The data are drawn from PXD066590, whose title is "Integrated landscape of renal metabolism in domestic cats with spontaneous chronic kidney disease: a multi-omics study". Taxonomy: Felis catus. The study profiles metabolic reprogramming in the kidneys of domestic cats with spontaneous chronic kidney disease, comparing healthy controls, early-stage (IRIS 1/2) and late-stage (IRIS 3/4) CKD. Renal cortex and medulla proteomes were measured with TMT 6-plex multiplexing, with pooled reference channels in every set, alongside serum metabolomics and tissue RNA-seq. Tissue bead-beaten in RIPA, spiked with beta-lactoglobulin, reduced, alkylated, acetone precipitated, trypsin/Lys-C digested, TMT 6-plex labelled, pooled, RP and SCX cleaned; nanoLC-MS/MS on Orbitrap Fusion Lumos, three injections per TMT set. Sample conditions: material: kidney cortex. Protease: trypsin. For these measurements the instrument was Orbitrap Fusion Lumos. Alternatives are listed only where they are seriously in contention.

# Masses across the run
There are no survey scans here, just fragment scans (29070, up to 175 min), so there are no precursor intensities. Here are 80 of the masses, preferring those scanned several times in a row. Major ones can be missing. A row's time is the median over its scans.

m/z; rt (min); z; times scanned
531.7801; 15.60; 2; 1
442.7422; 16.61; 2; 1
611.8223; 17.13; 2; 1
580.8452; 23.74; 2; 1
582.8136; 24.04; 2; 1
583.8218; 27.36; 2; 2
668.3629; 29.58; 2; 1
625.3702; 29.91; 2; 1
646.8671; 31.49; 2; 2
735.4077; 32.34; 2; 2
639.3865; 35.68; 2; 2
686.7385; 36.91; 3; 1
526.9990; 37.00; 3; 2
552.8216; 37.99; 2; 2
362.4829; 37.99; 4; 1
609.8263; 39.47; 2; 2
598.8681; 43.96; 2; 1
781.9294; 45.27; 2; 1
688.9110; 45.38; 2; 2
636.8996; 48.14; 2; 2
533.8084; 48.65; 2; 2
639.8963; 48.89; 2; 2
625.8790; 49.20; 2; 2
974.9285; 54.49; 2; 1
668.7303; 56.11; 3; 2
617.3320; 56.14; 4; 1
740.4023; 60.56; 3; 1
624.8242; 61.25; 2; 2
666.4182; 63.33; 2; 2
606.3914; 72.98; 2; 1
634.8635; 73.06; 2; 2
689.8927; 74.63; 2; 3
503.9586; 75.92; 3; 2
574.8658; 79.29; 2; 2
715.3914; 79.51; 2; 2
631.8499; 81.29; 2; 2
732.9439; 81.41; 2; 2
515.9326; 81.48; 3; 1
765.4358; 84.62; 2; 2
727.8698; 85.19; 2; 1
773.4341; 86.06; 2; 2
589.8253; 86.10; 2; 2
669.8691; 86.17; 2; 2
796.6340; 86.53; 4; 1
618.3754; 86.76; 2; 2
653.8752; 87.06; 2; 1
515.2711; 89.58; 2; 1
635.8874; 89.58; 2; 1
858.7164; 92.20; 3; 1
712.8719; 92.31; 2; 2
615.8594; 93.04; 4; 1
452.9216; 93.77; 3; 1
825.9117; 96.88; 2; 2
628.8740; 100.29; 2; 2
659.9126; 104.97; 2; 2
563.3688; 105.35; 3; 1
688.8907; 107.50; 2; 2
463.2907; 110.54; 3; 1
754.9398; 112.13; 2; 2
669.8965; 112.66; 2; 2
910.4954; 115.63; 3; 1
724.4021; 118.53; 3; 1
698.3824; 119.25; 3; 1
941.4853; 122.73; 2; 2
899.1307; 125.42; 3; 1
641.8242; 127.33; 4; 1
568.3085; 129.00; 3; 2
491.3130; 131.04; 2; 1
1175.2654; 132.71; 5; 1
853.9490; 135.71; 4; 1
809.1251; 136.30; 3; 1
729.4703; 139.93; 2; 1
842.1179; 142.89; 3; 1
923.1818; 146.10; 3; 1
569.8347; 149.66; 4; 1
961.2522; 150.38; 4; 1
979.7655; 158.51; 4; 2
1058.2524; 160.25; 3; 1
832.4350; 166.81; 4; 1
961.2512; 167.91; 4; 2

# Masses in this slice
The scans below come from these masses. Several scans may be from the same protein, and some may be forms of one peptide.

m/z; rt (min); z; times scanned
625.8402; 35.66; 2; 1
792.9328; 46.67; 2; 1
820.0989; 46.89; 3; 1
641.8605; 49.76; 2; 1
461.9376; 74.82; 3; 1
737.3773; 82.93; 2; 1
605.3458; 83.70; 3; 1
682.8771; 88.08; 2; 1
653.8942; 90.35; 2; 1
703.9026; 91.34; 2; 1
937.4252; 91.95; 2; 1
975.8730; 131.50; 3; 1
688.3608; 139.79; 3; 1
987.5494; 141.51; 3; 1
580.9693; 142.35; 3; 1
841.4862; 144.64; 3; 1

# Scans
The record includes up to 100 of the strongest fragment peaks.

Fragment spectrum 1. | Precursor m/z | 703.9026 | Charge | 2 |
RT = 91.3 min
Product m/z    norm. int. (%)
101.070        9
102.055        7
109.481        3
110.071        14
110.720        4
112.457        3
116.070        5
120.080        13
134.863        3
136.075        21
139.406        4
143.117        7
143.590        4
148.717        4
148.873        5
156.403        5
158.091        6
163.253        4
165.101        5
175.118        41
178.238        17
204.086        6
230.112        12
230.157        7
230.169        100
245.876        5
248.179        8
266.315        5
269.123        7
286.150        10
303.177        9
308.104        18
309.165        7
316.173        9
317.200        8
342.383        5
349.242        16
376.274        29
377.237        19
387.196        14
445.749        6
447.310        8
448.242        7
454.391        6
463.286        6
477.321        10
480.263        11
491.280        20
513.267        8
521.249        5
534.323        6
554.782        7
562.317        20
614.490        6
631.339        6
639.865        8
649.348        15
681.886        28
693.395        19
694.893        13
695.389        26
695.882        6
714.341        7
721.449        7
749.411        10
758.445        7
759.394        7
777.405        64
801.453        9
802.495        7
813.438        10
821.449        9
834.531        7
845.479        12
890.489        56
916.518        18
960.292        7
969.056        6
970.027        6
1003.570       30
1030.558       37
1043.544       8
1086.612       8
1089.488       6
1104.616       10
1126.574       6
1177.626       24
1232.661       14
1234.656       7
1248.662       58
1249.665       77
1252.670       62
Fragment assignments: 175.118 = y1 +R; 303.177 = y2 +Q; 758.445 = y6; 845.479 = y7 +S; 916.518 = y8 +A; 1030.558 = y9 +N; 377.237 = b1 +(tmt)-F; 491.280 = b2 +N; 562.317 = b3 +A; 649.348 = b4 +S; 777.405 = b5 +Q; 890.489 = b6 +L; 1003.570 = b7 +I; 1104.616 = b8 +T; 158.091 = y1-NH3; 286.150 = y2-NH3; 387.196 = y3-NH3; 631.339 = b4-H2O; 759.394 = b5-H2O; 1086.612 = b8-H2O; 349.242 = a1; 463.286 = a2; 534.323 = a3; 749.411 = a5; 694.893 = precursor-H2O++; 695.389 = precursor-NH3++; 101.070 = Imm-Q; 120.080 = Imm-F; 230.169 = tag ion
Rank 1: (tmt)-FNASQLITQR (99%)

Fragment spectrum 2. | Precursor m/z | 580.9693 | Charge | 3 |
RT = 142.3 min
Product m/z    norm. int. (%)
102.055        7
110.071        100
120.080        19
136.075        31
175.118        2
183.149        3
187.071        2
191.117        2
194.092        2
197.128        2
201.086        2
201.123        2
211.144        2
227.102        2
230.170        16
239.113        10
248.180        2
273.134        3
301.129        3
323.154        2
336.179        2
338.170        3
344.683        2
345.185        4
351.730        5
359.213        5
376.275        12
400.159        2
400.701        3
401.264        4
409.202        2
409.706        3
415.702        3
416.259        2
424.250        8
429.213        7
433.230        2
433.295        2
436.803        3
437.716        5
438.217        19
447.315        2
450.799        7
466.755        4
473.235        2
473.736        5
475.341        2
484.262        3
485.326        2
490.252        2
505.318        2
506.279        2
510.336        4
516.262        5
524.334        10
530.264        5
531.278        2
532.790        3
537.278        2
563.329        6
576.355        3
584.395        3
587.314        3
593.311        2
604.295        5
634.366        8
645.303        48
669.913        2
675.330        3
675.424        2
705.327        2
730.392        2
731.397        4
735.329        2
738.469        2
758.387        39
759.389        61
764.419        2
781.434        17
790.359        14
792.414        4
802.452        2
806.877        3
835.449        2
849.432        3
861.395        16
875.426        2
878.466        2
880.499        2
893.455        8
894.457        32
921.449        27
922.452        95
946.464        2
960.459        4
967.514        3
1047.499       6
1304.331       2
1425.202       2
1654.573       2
Fragment assignments: 175.118 = y1 +R; 416.259 = y3 +QL; 563.329 = y4 +F; 634.366 = y5 +A; 781.434 = y6 +F; 880.499 = y7 +V; 359.213 = b1 +(tmt)-E; 490.252 = b2 +M; 604.295 = b3 +N; 675.330 = b4 +A; 790.359 = b5 +D; 861.395 = b6 +A; 960.459 = b7 +V; 102.055 = Imm-E; 120.080 = Imm-F; 230.170 = tag ion
Rank 1: (tmt)-EMNADAVFAFQLR (90%)

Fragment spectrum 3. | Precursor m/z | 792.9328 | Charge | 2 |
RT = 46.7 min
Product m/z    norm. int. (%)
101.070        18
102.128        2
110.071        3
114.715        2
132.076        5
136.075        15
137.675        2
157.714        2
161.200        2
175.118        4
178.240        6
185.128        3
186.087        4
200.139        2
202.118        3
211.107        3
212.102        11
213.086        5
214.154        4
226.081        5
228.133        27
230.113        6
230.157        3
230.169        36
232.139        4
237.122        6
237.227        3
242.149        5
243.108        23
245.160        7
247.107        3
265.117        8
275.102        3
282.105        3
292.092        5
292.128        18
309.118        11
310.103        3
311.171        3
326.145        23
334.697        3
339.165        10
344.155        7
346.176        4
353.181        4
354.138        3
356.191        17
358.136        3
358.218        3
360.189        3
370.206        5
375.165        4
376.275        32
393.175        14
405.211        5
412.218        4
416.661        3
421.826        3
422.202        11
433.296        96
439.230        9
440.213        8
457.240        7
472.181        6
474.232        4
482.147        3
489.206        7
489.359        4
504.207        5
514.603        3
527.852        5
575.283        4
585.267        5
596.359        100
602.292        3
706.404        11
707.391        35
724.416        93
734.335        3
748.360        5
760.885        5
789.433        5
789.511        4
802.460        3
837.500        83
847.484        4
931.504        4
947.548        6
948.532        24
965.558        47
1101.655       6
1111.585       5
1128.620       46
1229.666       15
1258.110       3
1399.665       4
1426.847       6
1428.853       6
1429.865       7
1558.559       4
Fragment assignments: 376.275 = y1 +K(tmt); 433.296 = y2 +G; 596.359 = y3 +Y; 724.416 = y4 +Q; 837.500 = y5 +L; 965.558 = y6 +Q; 1128.620 = y7 +Y; 1229.666 = y8 +T; 228.133 = b2 +IN; 356.191 = b3 +Q; 457.240 = b4 +T; 748.360 = b6 +YQ; 706.404 = y4-H2O; 707.391 = y4-NH3; 948.532 = y6-NH3; 1111.585 = y7-NH3; 211.107 = b2-NH3; 339.165 = b3-NH3; 439.230 = b4-H2O; 440.213 = b4-NH3; 602.292 = b5-H2O; 200.139 = a2; 202.118 = int. QT-CO; 212.102 = int. QT-H2O; 214.154 = int. QL-CO; 230.113 = int. QT; 237.122 = int. TY-CO; 242.149 = int. QL; 243.108 = int. NQ; 247.107 = int. TY-H2O; 265.117 = int. TY; 292.128 = int. YQ; 326.145 = int. NQT-H2O; 344.155 = int. NQT; 370.206 = int. QLQ; 375.165 = int. QTY-H2O; 393.175 = int. QTY; 405.211 = int. YQL; 101.070 = Imm-Q; 136.075 = Imm-Y; 230.169 = tag ion
Rank 1: INQTYQLQYGK(tmt) (99%)

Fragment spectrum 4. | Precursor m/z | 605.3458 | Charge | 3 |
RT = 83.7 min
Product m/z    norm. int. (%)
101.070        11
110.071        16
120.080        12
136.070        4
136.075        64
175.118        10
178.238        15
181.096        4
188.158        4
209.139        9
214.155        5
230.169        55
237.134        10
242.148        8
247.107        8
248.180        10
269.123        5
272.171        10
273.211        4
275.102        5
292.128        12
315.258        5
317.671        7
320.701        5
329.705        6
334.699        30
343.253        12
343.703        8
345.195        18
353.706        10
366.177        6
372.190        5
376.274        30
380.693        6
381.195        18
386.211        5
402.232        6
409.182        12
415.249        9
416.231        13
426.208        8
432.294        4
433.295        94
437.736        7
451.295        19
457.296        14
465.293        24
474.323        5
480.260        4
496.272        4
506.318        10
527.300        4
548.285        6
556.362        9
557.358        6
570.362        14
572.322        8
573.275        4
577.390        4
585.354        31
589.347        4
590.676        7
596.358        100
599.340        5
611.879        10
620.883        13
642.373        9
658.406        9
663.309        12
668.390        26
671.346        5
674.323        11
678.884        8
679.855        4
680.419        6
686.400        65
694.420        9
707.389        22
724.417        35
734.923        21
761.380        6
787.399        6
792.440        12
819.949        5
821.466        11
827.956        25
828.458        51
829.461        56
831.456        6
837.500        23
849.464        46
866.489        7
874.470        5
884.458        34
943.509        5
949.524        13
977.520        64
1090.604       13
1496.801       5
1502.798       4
Relative to scan 3, this peptide measures about 229.16 Da heavier. The peaks in common include scan 3's y1, y2, y3, y4 and y5. Shifted by that mass: scan 3's b2 to 457.296, b3 to 585.354, b4 to 686.400, b6 to 977.520.
Fragment assignments: 376.274 = y1 +K(tmt); 433.295 = y2 +G; 596.358 = y3 +Y; 724.417 = y4 +Q; 837.500 = y5 +L; 343.253 = b1 +(tmt)-I; 457.296 = b2 +N; 585.354 = b3 +Q; 686.400 = b4 +T; 849.464 = b5 +Y; 977.520 = b6 +Q; 1090.604 = b7 +L; 707.389 = y4-NH3; 668.390 = b4-H2O; 831.456 = b5-H2O; 315.258 = a1; 557.358 = a3; 658.406 = a4; 821.466 = a5; 949.524 = a6; 599.340 = precursor-H2O+++; 214.155 = int. QL-CO; 242.148 = int. QL; 292.128 = int. YQ; 101.070 = Imm-Q; 136.075 = Imm-Y; 230.169 = tag ion
Rank 1: (tmt)-INQTYQLQYGK(tmt) (99%)

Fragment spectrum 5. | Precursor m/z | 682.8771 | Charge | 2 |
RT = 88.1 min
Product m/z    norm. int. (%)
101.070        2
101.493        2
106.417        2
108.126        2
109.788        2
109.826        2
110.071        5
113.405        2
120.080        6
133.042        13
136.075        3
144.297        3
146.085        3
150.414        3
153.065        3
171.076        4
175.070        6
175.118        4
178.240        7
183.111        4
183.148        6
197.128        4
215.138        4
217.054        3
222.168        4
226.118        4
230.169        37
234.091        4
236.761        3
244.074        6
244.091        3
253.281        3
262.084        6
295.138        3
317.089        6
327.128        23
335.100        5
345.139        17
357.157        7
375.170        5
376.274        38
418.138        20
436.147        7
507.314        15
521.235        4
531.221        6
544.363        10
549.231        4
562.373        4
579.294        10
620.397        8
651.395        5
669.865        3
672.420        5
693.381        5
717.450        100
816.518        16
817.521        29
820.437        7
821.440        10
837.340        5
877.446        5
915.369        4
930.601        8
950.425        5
Fragment assignments: none made
Rank 1: unknown

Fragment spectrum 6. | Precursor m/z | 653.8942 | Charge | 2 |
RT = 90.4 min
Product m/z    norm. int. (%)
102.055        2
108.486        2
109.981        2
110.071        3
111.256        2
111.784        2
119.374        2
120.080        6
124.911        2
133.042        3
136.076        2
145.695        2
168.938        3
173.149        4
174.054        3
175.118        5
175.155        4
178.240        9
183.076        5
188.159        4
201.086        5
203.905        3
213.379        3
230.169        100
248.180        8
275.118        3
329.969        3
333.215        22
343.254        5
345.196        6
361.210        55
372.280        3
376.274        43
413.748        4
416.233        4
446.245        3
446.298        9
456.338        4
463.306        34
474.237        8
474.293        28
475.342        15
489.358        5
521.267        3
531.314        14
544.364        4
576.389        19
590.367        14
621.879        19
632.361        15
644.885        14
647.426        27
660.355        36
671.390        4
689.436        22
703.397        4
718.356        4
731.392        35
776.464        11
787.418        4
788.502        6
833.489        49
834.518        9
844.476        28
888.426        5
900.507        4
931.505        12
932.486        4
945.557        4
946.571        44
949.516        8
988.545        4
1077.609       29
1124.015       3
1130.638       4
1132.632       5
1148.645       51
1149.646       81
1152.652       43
Fragment assignments: 376.274 = y1 +K(tmt); 463.306 = y2 +S; 576.389 = y3 +L; 647.426 = y4 +A; 776.464 = y5 +E; 833.489 = y6 +G; 946.571 = y7 +L; 361.210 = b1 +(tmt)-M; 474.293 = b2 +L; 531.314 = b3 +G; 660.355 = b4 +E; 731.392 = b5 +A; 844.476 = b6 +L; 931.505 = b7 +S; 333.215 = a1; 446.298 = a2; 632.361 = a4; 703.397 = a5; 644.885 = precursor-H2O++; 183.076 = int. EA-H2O; 201.086 = int. EA; 102.055 = Imm-E; 230.169 = tag ion
Rank 1: (tmt)-MLGEALSK(tmt) (99%)

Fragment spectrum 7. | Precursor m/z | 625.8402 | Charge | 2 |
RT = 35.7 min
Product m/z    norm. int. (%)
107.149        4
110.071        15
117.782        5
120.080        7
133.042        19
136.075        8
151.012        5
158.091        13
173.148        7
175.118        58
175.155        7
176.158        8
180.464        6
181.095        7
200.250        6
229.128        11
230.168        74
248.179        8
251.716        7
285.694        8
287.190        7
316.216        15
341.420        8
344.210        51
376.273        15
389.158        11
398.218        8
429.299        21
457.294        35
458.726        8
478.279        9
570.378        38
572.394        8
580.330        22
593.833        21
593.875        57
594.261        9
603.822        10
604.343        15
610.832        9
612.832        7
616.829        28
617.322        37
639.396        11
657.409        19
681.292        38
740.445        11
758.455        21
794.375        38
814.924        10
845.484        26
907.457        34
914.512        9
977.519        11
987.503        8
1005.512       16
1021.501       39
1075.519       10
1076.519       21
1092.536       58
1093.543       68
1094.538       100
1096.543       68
Fragment assignments: 175.118 = y1 +R; 594.261 = y5; 681.292 = y6 +S; 794.375 = y7 +L; 907.457 = y8 +L; 344.210 = b1 +(tmt)-N; 457.294 = b2 +L; 570.378 = b3 +L; 657.409 = b4 +S; 758.455 = b5 +T; 845.484 = b6 +S; 1005.512 = b7 +C(cam); 158.091 = y1-NH3; 229.128 = y2-NH3; 389.158 = y3-NH3; 639.396 = b4-H2O; 740.445 = b5-H2O; 987.503 = b7-H2O; 316.216 = a1; 429.299 = a2; 977.519 = a7; 616.829 = precursor-H2O++; 617.322 = precursor-NH3++; 133.042 = Imm-C(cam); 230.168 = tag ion
Rank 1: (tmt)-NLLSTSC(cam)AR (99%)

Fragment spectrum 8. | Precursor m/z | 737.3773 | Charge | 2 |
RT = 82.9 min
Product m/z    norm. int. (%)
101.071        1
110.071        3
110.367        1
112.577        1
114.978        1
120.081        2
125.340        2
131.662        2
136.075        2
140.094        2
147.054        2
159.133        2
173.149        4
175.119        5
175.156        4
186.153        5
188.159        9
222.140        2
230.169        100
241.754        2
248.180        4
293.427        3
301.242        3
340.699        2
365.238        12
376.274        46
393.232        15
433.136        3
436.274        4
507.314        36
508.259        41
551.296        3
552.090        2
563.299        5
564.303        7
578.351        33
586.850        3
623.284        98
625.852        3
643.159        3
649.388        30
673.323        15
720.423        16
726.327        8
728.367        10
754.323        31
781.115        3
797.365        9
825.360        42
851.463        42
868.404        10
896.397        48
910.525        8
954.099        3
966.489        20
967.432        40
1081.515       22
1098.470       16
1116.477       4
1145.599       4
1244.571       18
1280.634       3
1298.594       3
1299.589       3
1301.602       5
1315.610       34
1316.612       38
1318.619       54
Fragment assignments: 376.274 = y1 +K(tmt); 507.314 = y2 +M; 578.351 = y3 +A; 649.388 = y4 +A; 720.423 = y5 +A; 851.463 = y6 +M; 966.489 = y7 +D; 1081.515 = y8 +D; 393.232 = b1 +(tmt)-Y; 508.259 = b2 +D; 623.284 = b3 +D; 754.323 = b4 +M; 825.360 = b5 +A; 896.397 = b6 +A; 967.432 = b7 +A; 1098.470 = b8 +M; 365.238 = a1; 726.327 = a4; 797.365 = a5; 868.404 = a6; 728.367 = precursor-H2O++; 433.136 = int. DDMA; 136.075 = Imm-Y; 230.169 = tag ion
Rank 1: (tmt)-YDDMAAAMK(tmt) (99%)

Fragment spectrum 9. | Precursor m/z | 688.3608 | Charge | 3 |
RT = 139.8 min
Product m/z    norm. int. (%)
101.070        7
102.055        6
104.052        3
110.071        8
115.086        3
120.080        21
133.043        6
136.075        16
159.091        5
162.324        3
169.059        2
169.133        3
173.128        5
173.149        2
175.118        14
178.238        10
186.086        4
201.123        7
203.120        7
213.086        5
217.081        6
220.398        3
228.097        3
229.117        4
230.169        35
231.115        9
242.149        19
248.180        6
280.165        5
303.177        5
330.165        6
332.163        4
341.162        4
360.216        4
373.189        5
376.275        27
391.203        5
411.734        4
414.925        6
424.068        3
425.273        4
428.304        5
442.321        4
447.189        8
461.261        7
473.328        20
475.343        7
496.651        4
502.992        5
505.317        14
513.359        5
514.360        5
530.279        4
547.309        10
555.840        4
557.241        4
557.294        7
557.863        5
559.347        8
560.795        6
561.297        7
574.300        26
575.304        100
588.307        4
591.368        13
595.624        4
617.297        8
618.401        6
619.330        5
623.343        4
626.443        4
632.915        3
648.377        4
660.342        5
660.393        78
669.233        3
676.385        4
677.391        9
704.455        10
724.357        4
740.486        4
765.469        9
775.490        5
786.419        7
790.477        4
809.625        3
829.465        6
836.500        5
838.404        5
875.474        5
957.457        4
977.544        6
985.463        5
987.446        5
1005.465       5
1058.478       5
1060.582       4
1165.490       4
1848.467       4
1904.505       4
Fragment assignments: 175.118 = y1 +R; 561.297 = y5; 724.357 = y6 +Y; 838.404 = y7 +N; 985.463 = y8 +F; 428.304 = b2 +(tmt)-VV; 591.368 = b3 +Y; 704.455 = b4 +L; 775.490 = b5 +A; 977.544 = b7 +SD; 1060.582 = b8-H2O; 120.080 = Imm-F; 136.075 = Imm-Y; 230.169 = tag ion
Rank 1: (tmt)-VVYLASDTFNYSAIDR (90%)

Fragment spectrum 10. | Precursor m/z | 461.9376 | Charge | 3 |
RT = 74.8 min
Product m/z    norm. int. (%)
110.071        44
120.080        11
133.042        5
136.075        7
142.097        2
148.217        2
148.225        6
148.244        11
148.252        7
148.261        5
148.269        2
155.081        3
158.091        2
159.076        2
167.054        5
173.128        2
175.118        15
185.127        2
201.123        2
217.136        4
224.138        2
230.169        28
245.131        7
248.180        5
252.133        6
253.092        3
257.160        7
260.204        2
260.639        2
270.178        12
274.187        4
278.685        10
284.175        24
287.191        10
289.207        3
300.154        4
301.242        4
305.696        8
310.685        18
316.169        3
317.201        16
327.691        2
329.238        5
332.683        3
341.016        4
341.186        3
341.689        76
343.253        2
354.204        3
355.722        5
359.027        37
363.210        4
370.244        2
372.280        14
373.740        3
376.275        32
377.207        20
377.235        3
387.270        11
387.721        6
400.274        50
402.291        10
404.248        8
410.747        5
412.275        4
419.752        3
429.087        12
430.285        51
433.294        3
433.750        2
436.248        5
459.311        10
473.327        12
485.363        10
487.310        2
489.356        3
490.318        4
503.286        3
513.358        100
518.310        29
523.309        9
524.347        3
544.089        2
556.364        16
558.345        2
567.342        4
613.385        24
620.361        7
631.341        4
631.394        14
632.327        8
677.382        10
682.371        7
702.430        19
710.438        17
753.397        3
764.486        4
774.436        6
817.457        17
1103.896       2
Fragment assignments: 175.118 = y1 +R; 274.187 = y2 +V; 387.270 = y3 +I; 518.310 = y4 +M; 631.394 = y5 +I; 702.430 = y6 +A; 817.457 = y7 +D; 317.201 = b1 +(tmt)-S; 430.285 = b2 +L; 567.342 = b3 +H; 284.175 = b3++; 682.371 = b4 +D; 341.689 = b4++; 377.207 = b5++ +A; 433.750 = b6++ +I; 158.091 = y1-NH3; 257.160 = y2-NH3; 370.244 = y3-NH3; 412.275 = b2-H2O; 332.683 = b4-H2O++; 289.207 = a1; 402.291 = a2; 300.154 = int. DAI; 316.169 = int. AIM; 110.071 = Imm-H; 230.169 = tag ion
Rank 1: (tmt)-SLHDAIMIVR (99%)

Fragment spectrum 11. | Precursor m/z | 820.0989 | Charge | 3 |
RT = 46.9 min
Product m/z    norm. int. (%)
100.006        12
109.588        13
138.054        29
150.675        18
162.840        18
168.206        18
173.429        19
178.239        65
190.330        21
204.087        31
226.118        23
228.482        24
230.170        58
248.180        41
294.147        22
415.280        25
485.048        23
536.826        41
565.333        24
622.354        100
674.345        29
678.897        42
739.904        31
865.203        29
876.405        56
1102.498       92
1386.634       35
Fragment assignments: 674.345 = y6; 876.405 = y8 +SD; 1102.498 = y10 +PE; 1386.634 = y13 +GNL; 415.280 = b3++ +(tmt)-K(tmt)EI; 536.826 = b5++ +QN(deam); 565.333 = b6++ +G; 622.354 = b7++ +N; 678.897 = b8++ +L; 230.170 = tag ion
Rank 1: (tmt)-K(tmt)EIQN(deam)GNLPESDSESVPR (90%)

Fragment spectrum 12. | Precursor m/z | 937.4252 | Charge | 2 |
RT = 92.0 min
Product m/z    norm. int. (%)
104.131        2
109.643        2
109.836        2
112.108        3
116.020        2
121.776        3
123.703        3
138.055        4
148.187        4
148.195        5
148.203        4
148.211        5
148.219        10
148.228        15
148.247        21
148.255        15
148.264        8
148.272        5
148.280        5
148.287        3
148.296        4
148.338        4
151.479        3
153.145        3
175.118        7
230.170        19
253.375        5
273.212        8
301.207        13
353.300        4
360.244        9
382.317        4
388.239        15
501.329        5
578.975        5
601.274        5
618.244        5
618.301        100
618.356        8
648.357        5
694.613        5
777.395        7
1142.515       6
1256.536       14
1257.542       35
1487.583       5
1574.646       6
Fragment assignments: 175.118 = y1 +R; 618.301 = y6; 301.207 = b1 +(tmt)-A; 388.239 = b2 +S; 648.357 = b4 +PY; 777.395 = b5 +E; 1256.536 = b9; 601.274 = y6-NH3; 273.212 = a1; 360.244 = a2; 230.170 = tag ion
Rank 1: (tmt)-ASPYEC(cam)GFDPMGSAR (90%)

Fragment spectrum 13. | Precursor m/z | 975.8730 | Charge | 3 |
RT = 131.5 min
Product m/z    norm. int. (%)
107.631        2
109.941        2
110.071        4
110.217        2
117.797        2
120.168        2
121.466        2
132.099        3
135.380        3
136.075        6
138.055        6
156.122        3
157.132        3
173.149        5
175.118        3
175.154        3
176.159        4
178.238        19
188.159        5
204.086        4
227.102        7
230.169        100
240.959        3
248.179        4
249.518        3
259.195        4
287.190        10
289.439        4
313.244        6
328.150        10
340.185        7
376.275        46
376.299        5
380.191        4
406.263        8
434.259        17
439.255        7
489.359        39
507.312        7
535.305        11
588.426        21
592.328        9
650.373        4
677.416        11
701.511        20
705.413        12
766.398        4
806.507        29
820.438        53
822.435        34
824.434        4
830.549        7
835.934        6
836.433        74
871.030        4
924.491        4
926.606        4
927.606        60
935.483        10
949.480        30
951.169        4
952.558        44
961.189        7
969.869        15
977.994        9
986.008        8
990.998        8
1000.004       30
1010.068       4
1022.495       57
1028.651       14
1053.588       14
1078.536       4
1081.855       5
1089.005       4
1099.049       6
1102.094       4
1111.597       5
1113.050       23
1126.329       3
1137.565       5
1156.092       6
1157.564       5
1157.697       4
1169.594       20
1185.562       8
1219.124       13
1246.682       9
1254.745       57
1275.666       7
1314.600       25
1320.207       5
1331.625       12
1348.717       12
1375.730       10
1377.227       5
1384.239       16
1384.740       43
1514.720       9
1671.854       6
Fragment assignments: 376.275 = y1 +K(tmt); 489.359 = y2 +L; 588.426 = y3 +V; 701.511 = y4 +L; 830.549 = y5 +E; 927.606 = y6 +P; 1028.651 = y7 +T; 1157.697 = y8 +E; 1254.745 = y9 +P; 806.507 = y10++ +K(tmt); 871.030 = y11++ +E; 952.558 = y12++ +Y; 1010.068 = y13++ +D; 1053.588 = y14++ +S; 1246.682 = y18++; 1320.207 = y19++ +F; 287.190 = b1 +(tmt)-G; 434.259 = b2 +F; 535.305 = b3 +T; 592.328 = b4 +G; 705.413 = b5 +I; 820.438 = b6 +D; 1022.495 = b8 +SD; 1185.562 = b9 +Y; 1314.600 = b10 +E; 1671.854 = b11 +K(tmt); 836.433 = b11++; 949.480 = b13++ +PE; 1000.004 = b14++ +T; 1113.050 = b16++ +PE; 1169.594 = b17++ +L; 1219.124 = b18++ +V; 1275.666 = b19++ +L; 1102.094 = y15-H2O++; 990.998 = b14-H2O++; 259.195 = a1; 406.263 = a2; 507.312 = a3; 677.416 = a5; 1157.564 = a9; 969.869 = precursor-H2O+++; 227.102 = int. PE; 328.150 = int. PET; 340.185 = int. PEL; 439.255 = int. PELV; 650.373 = int. YEK(tmt); 136.075 = Imm-Y; 230.169 = tag ion
Rank 1: (tmt)-GFTGIDSDYEK(tmt)PETPELVLK(tmt) (99%)

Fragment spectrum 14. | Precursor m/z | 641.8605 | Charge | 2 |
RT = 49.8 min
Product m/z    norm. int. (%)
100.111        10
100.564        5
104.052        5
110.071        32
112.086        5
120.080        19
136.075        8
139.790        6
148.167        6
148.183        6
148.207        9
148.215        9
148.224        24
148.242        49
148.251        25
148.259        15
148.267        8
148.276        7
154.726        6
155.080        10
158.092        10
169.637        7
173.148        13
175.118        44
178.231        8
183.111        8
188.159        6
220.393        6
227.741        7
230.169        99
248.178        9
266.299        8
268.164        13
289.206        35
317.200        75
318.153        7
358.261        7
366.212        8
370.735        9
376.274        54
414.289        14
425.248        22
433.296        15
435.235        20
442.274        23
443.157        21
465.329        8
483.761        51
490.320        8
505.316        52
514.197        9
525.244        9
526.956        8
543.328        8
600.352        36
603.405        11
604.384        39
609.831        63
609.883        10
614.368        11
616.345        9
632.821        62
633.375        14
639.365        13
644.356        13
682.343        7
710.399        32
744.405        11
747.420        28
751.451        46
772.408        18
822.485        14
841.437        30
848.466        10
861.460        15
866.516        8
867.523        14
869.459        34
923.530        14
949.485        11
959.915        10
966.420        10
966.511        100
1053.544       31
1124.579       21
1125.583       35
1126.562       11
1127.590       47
Fragment assignments: 175.118 = y1 +R; 442.274 = y4 +PGL; 644.356 = y6 +AM; 772.408 = y8 +GA; 869.459 = y9 +P; 435.235 = y9++; 966.511 = y10 +P; 483.761 = y10++; 317.200 = b1 +(tmt)-S; 639.365 = b5; 710.399 = b6 +A; 841.437 = b7 +M; 158.092 = y1-NH3; 425.248 = y4-NH3; 949.485 = y10-NH3; 289.206 = a1; 268.164 = int. PGL; 525.244 = int. PPGAAM; 104.052 = Imm-M; 112.086 = Imm-R-NH3; 230.169 = tag ion
Rank 1: (tmt)-SPPGAAMPGLR (99%)

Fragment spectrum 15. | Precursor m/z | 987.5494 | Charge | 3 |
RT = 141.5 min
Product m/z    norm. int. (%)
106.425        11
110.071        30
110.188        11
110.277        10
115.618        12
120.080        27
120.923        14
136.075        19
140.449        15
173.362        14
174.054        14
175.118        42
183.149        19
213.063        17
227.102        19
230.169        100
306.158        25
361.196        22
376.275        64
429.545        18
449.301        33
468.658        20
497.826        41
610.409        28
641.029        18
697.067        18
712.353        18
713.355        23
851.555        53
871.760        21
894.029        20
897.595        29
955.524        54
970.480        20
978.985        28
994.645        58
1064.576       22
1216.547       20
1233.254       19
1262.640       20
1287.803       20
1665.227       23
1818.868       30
Fragment assignments: 376.275 = y1 +K(tmt); 897.595 = y6; 449.301 = y6++; 994.645 = y7 +P; 497.826 = y7++; 610.409 = b4; 851.555 = b6 +LQ; 230.169 = tag ion
Rank 1: (tmt)-APLVLQPEQNASEEETPPPLLTK(tmt) with an M+1 precursor (50%); else (tmt)-APLVLQPEQN(deam)ASEEETPPPLLTK(tmt) (10%); else other (40%)

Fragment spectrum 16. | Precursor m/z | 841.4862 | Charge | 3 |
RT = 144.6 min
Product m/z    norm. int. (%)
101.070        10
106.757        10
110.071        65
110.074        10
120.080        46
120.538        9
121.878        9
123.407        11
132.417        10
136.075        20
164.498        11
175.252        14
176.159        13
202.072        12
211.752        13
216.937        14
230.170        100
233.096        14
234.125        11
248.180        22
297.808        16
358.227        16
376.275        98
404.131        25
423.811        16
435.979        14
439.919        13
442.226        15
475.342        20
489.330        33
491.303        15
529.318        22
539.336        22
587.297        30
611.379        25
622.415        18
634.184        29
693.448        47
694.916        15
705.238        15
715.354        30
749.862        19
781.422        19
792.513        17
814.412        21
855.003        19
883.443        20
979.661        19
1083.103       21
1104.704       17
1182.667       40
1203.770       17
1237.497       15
Fragment assignments: 376.275 = y1 +K(tmt); 423.811 = y3++ +LK(tmt); 1104.704 = y5 +EE; 1203.770 = y6 +V; 1083.103 = y15++; 358.227 = b1 +(tmt)-Q; 587.297 = b3 +ND; 715.354 = b4 +Q; 883.443 = b6-H2O; 101.070 = Imm-Q; 120.080 = Imm-F; 230.170 = tag ion
Rank 1: (tmt)-QNDQVSFASLVEELK(tmt)K(tmt) (99%)

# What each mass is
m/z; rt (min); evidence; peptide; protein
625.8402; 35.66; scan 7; (tmt)-NLLSTSC(cam)AR; FAH
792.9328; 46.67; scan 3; INQTYQLQYGK(tmt); ANXA5
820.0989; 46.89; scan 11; (tmt)-K(tmt)EIQN(deam)GNLPESDSESVPR; KTN1
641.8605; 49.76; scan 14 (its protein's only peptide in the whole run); (tmt)-SPPGAAMPGLR; CMTM3 (rests on one peptide)
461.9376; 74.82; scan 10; (tmt)-SLHDAIMIVR; CCT7
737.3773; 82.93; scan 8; (tmt)-YDDMAAAMK(tmt); YWHAB
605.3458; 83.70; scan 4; (tmt)-INQTYQLQYGK(tmt); ANXA5
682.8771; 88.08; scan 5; unknown; -
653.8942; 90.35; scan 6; (tmt)-MLGEALSK(tmt); PHB2
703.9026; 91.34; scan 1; (tmt)-FNASQLITQR; PHB2
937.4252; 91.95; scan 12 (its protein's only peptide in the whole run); (tmt)-ASPYEC(cam)GFDPMGSAR; MT-ND3 (rests on one peptide)
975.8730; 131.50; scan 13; (tmt)-GFTGIDSDYEK(tmt)PETPELVLK(tmt); PAPSS2
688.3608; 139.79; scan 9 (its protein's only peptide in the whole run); (tmt)-VVYLASDTFNYSAIDR; Phosphatidylinositol 4-kinase type 2 (A0ABI7YXU5) (rests on one peptide)
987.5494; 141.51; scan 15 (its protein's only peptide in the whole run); (tmt)-APLVLQPEQNASEEETPPPLLTK(tmt) with an M+1 precursor (only a guess); ACIN1, if the peptide is right (rests on one peptide)
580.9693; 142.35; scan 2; (tmt)-EMNADAVFAFQLR; PAPSS2
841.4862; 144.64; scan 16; (tmt)-QNDQVSFASLVEELK(tmt)K(tmt); KTN1

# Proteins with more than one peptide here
- Scans 1 and 6: 2 peptides of Prohibitin (PHB2, A0ABI7YQ03). These scans cover residues 148-157 and 237-244 of its 299 residues.
- Scans 2 and 13: 2 peptides of 3'-phosphoadenosine 5'-phosphosulfate synthase 2 (PAPSS2, A0ABI7WD07). These scans cover residues 185-204 and 410-422 of its 626 residues.
- Scans 11 and 16: 2 peptides of Ribosome receptor lysine/proline rich domain-containing protein (KTN1, A0ABI7YP03). These scans cover residues 65-82 and 763-778 of its 1330 residues.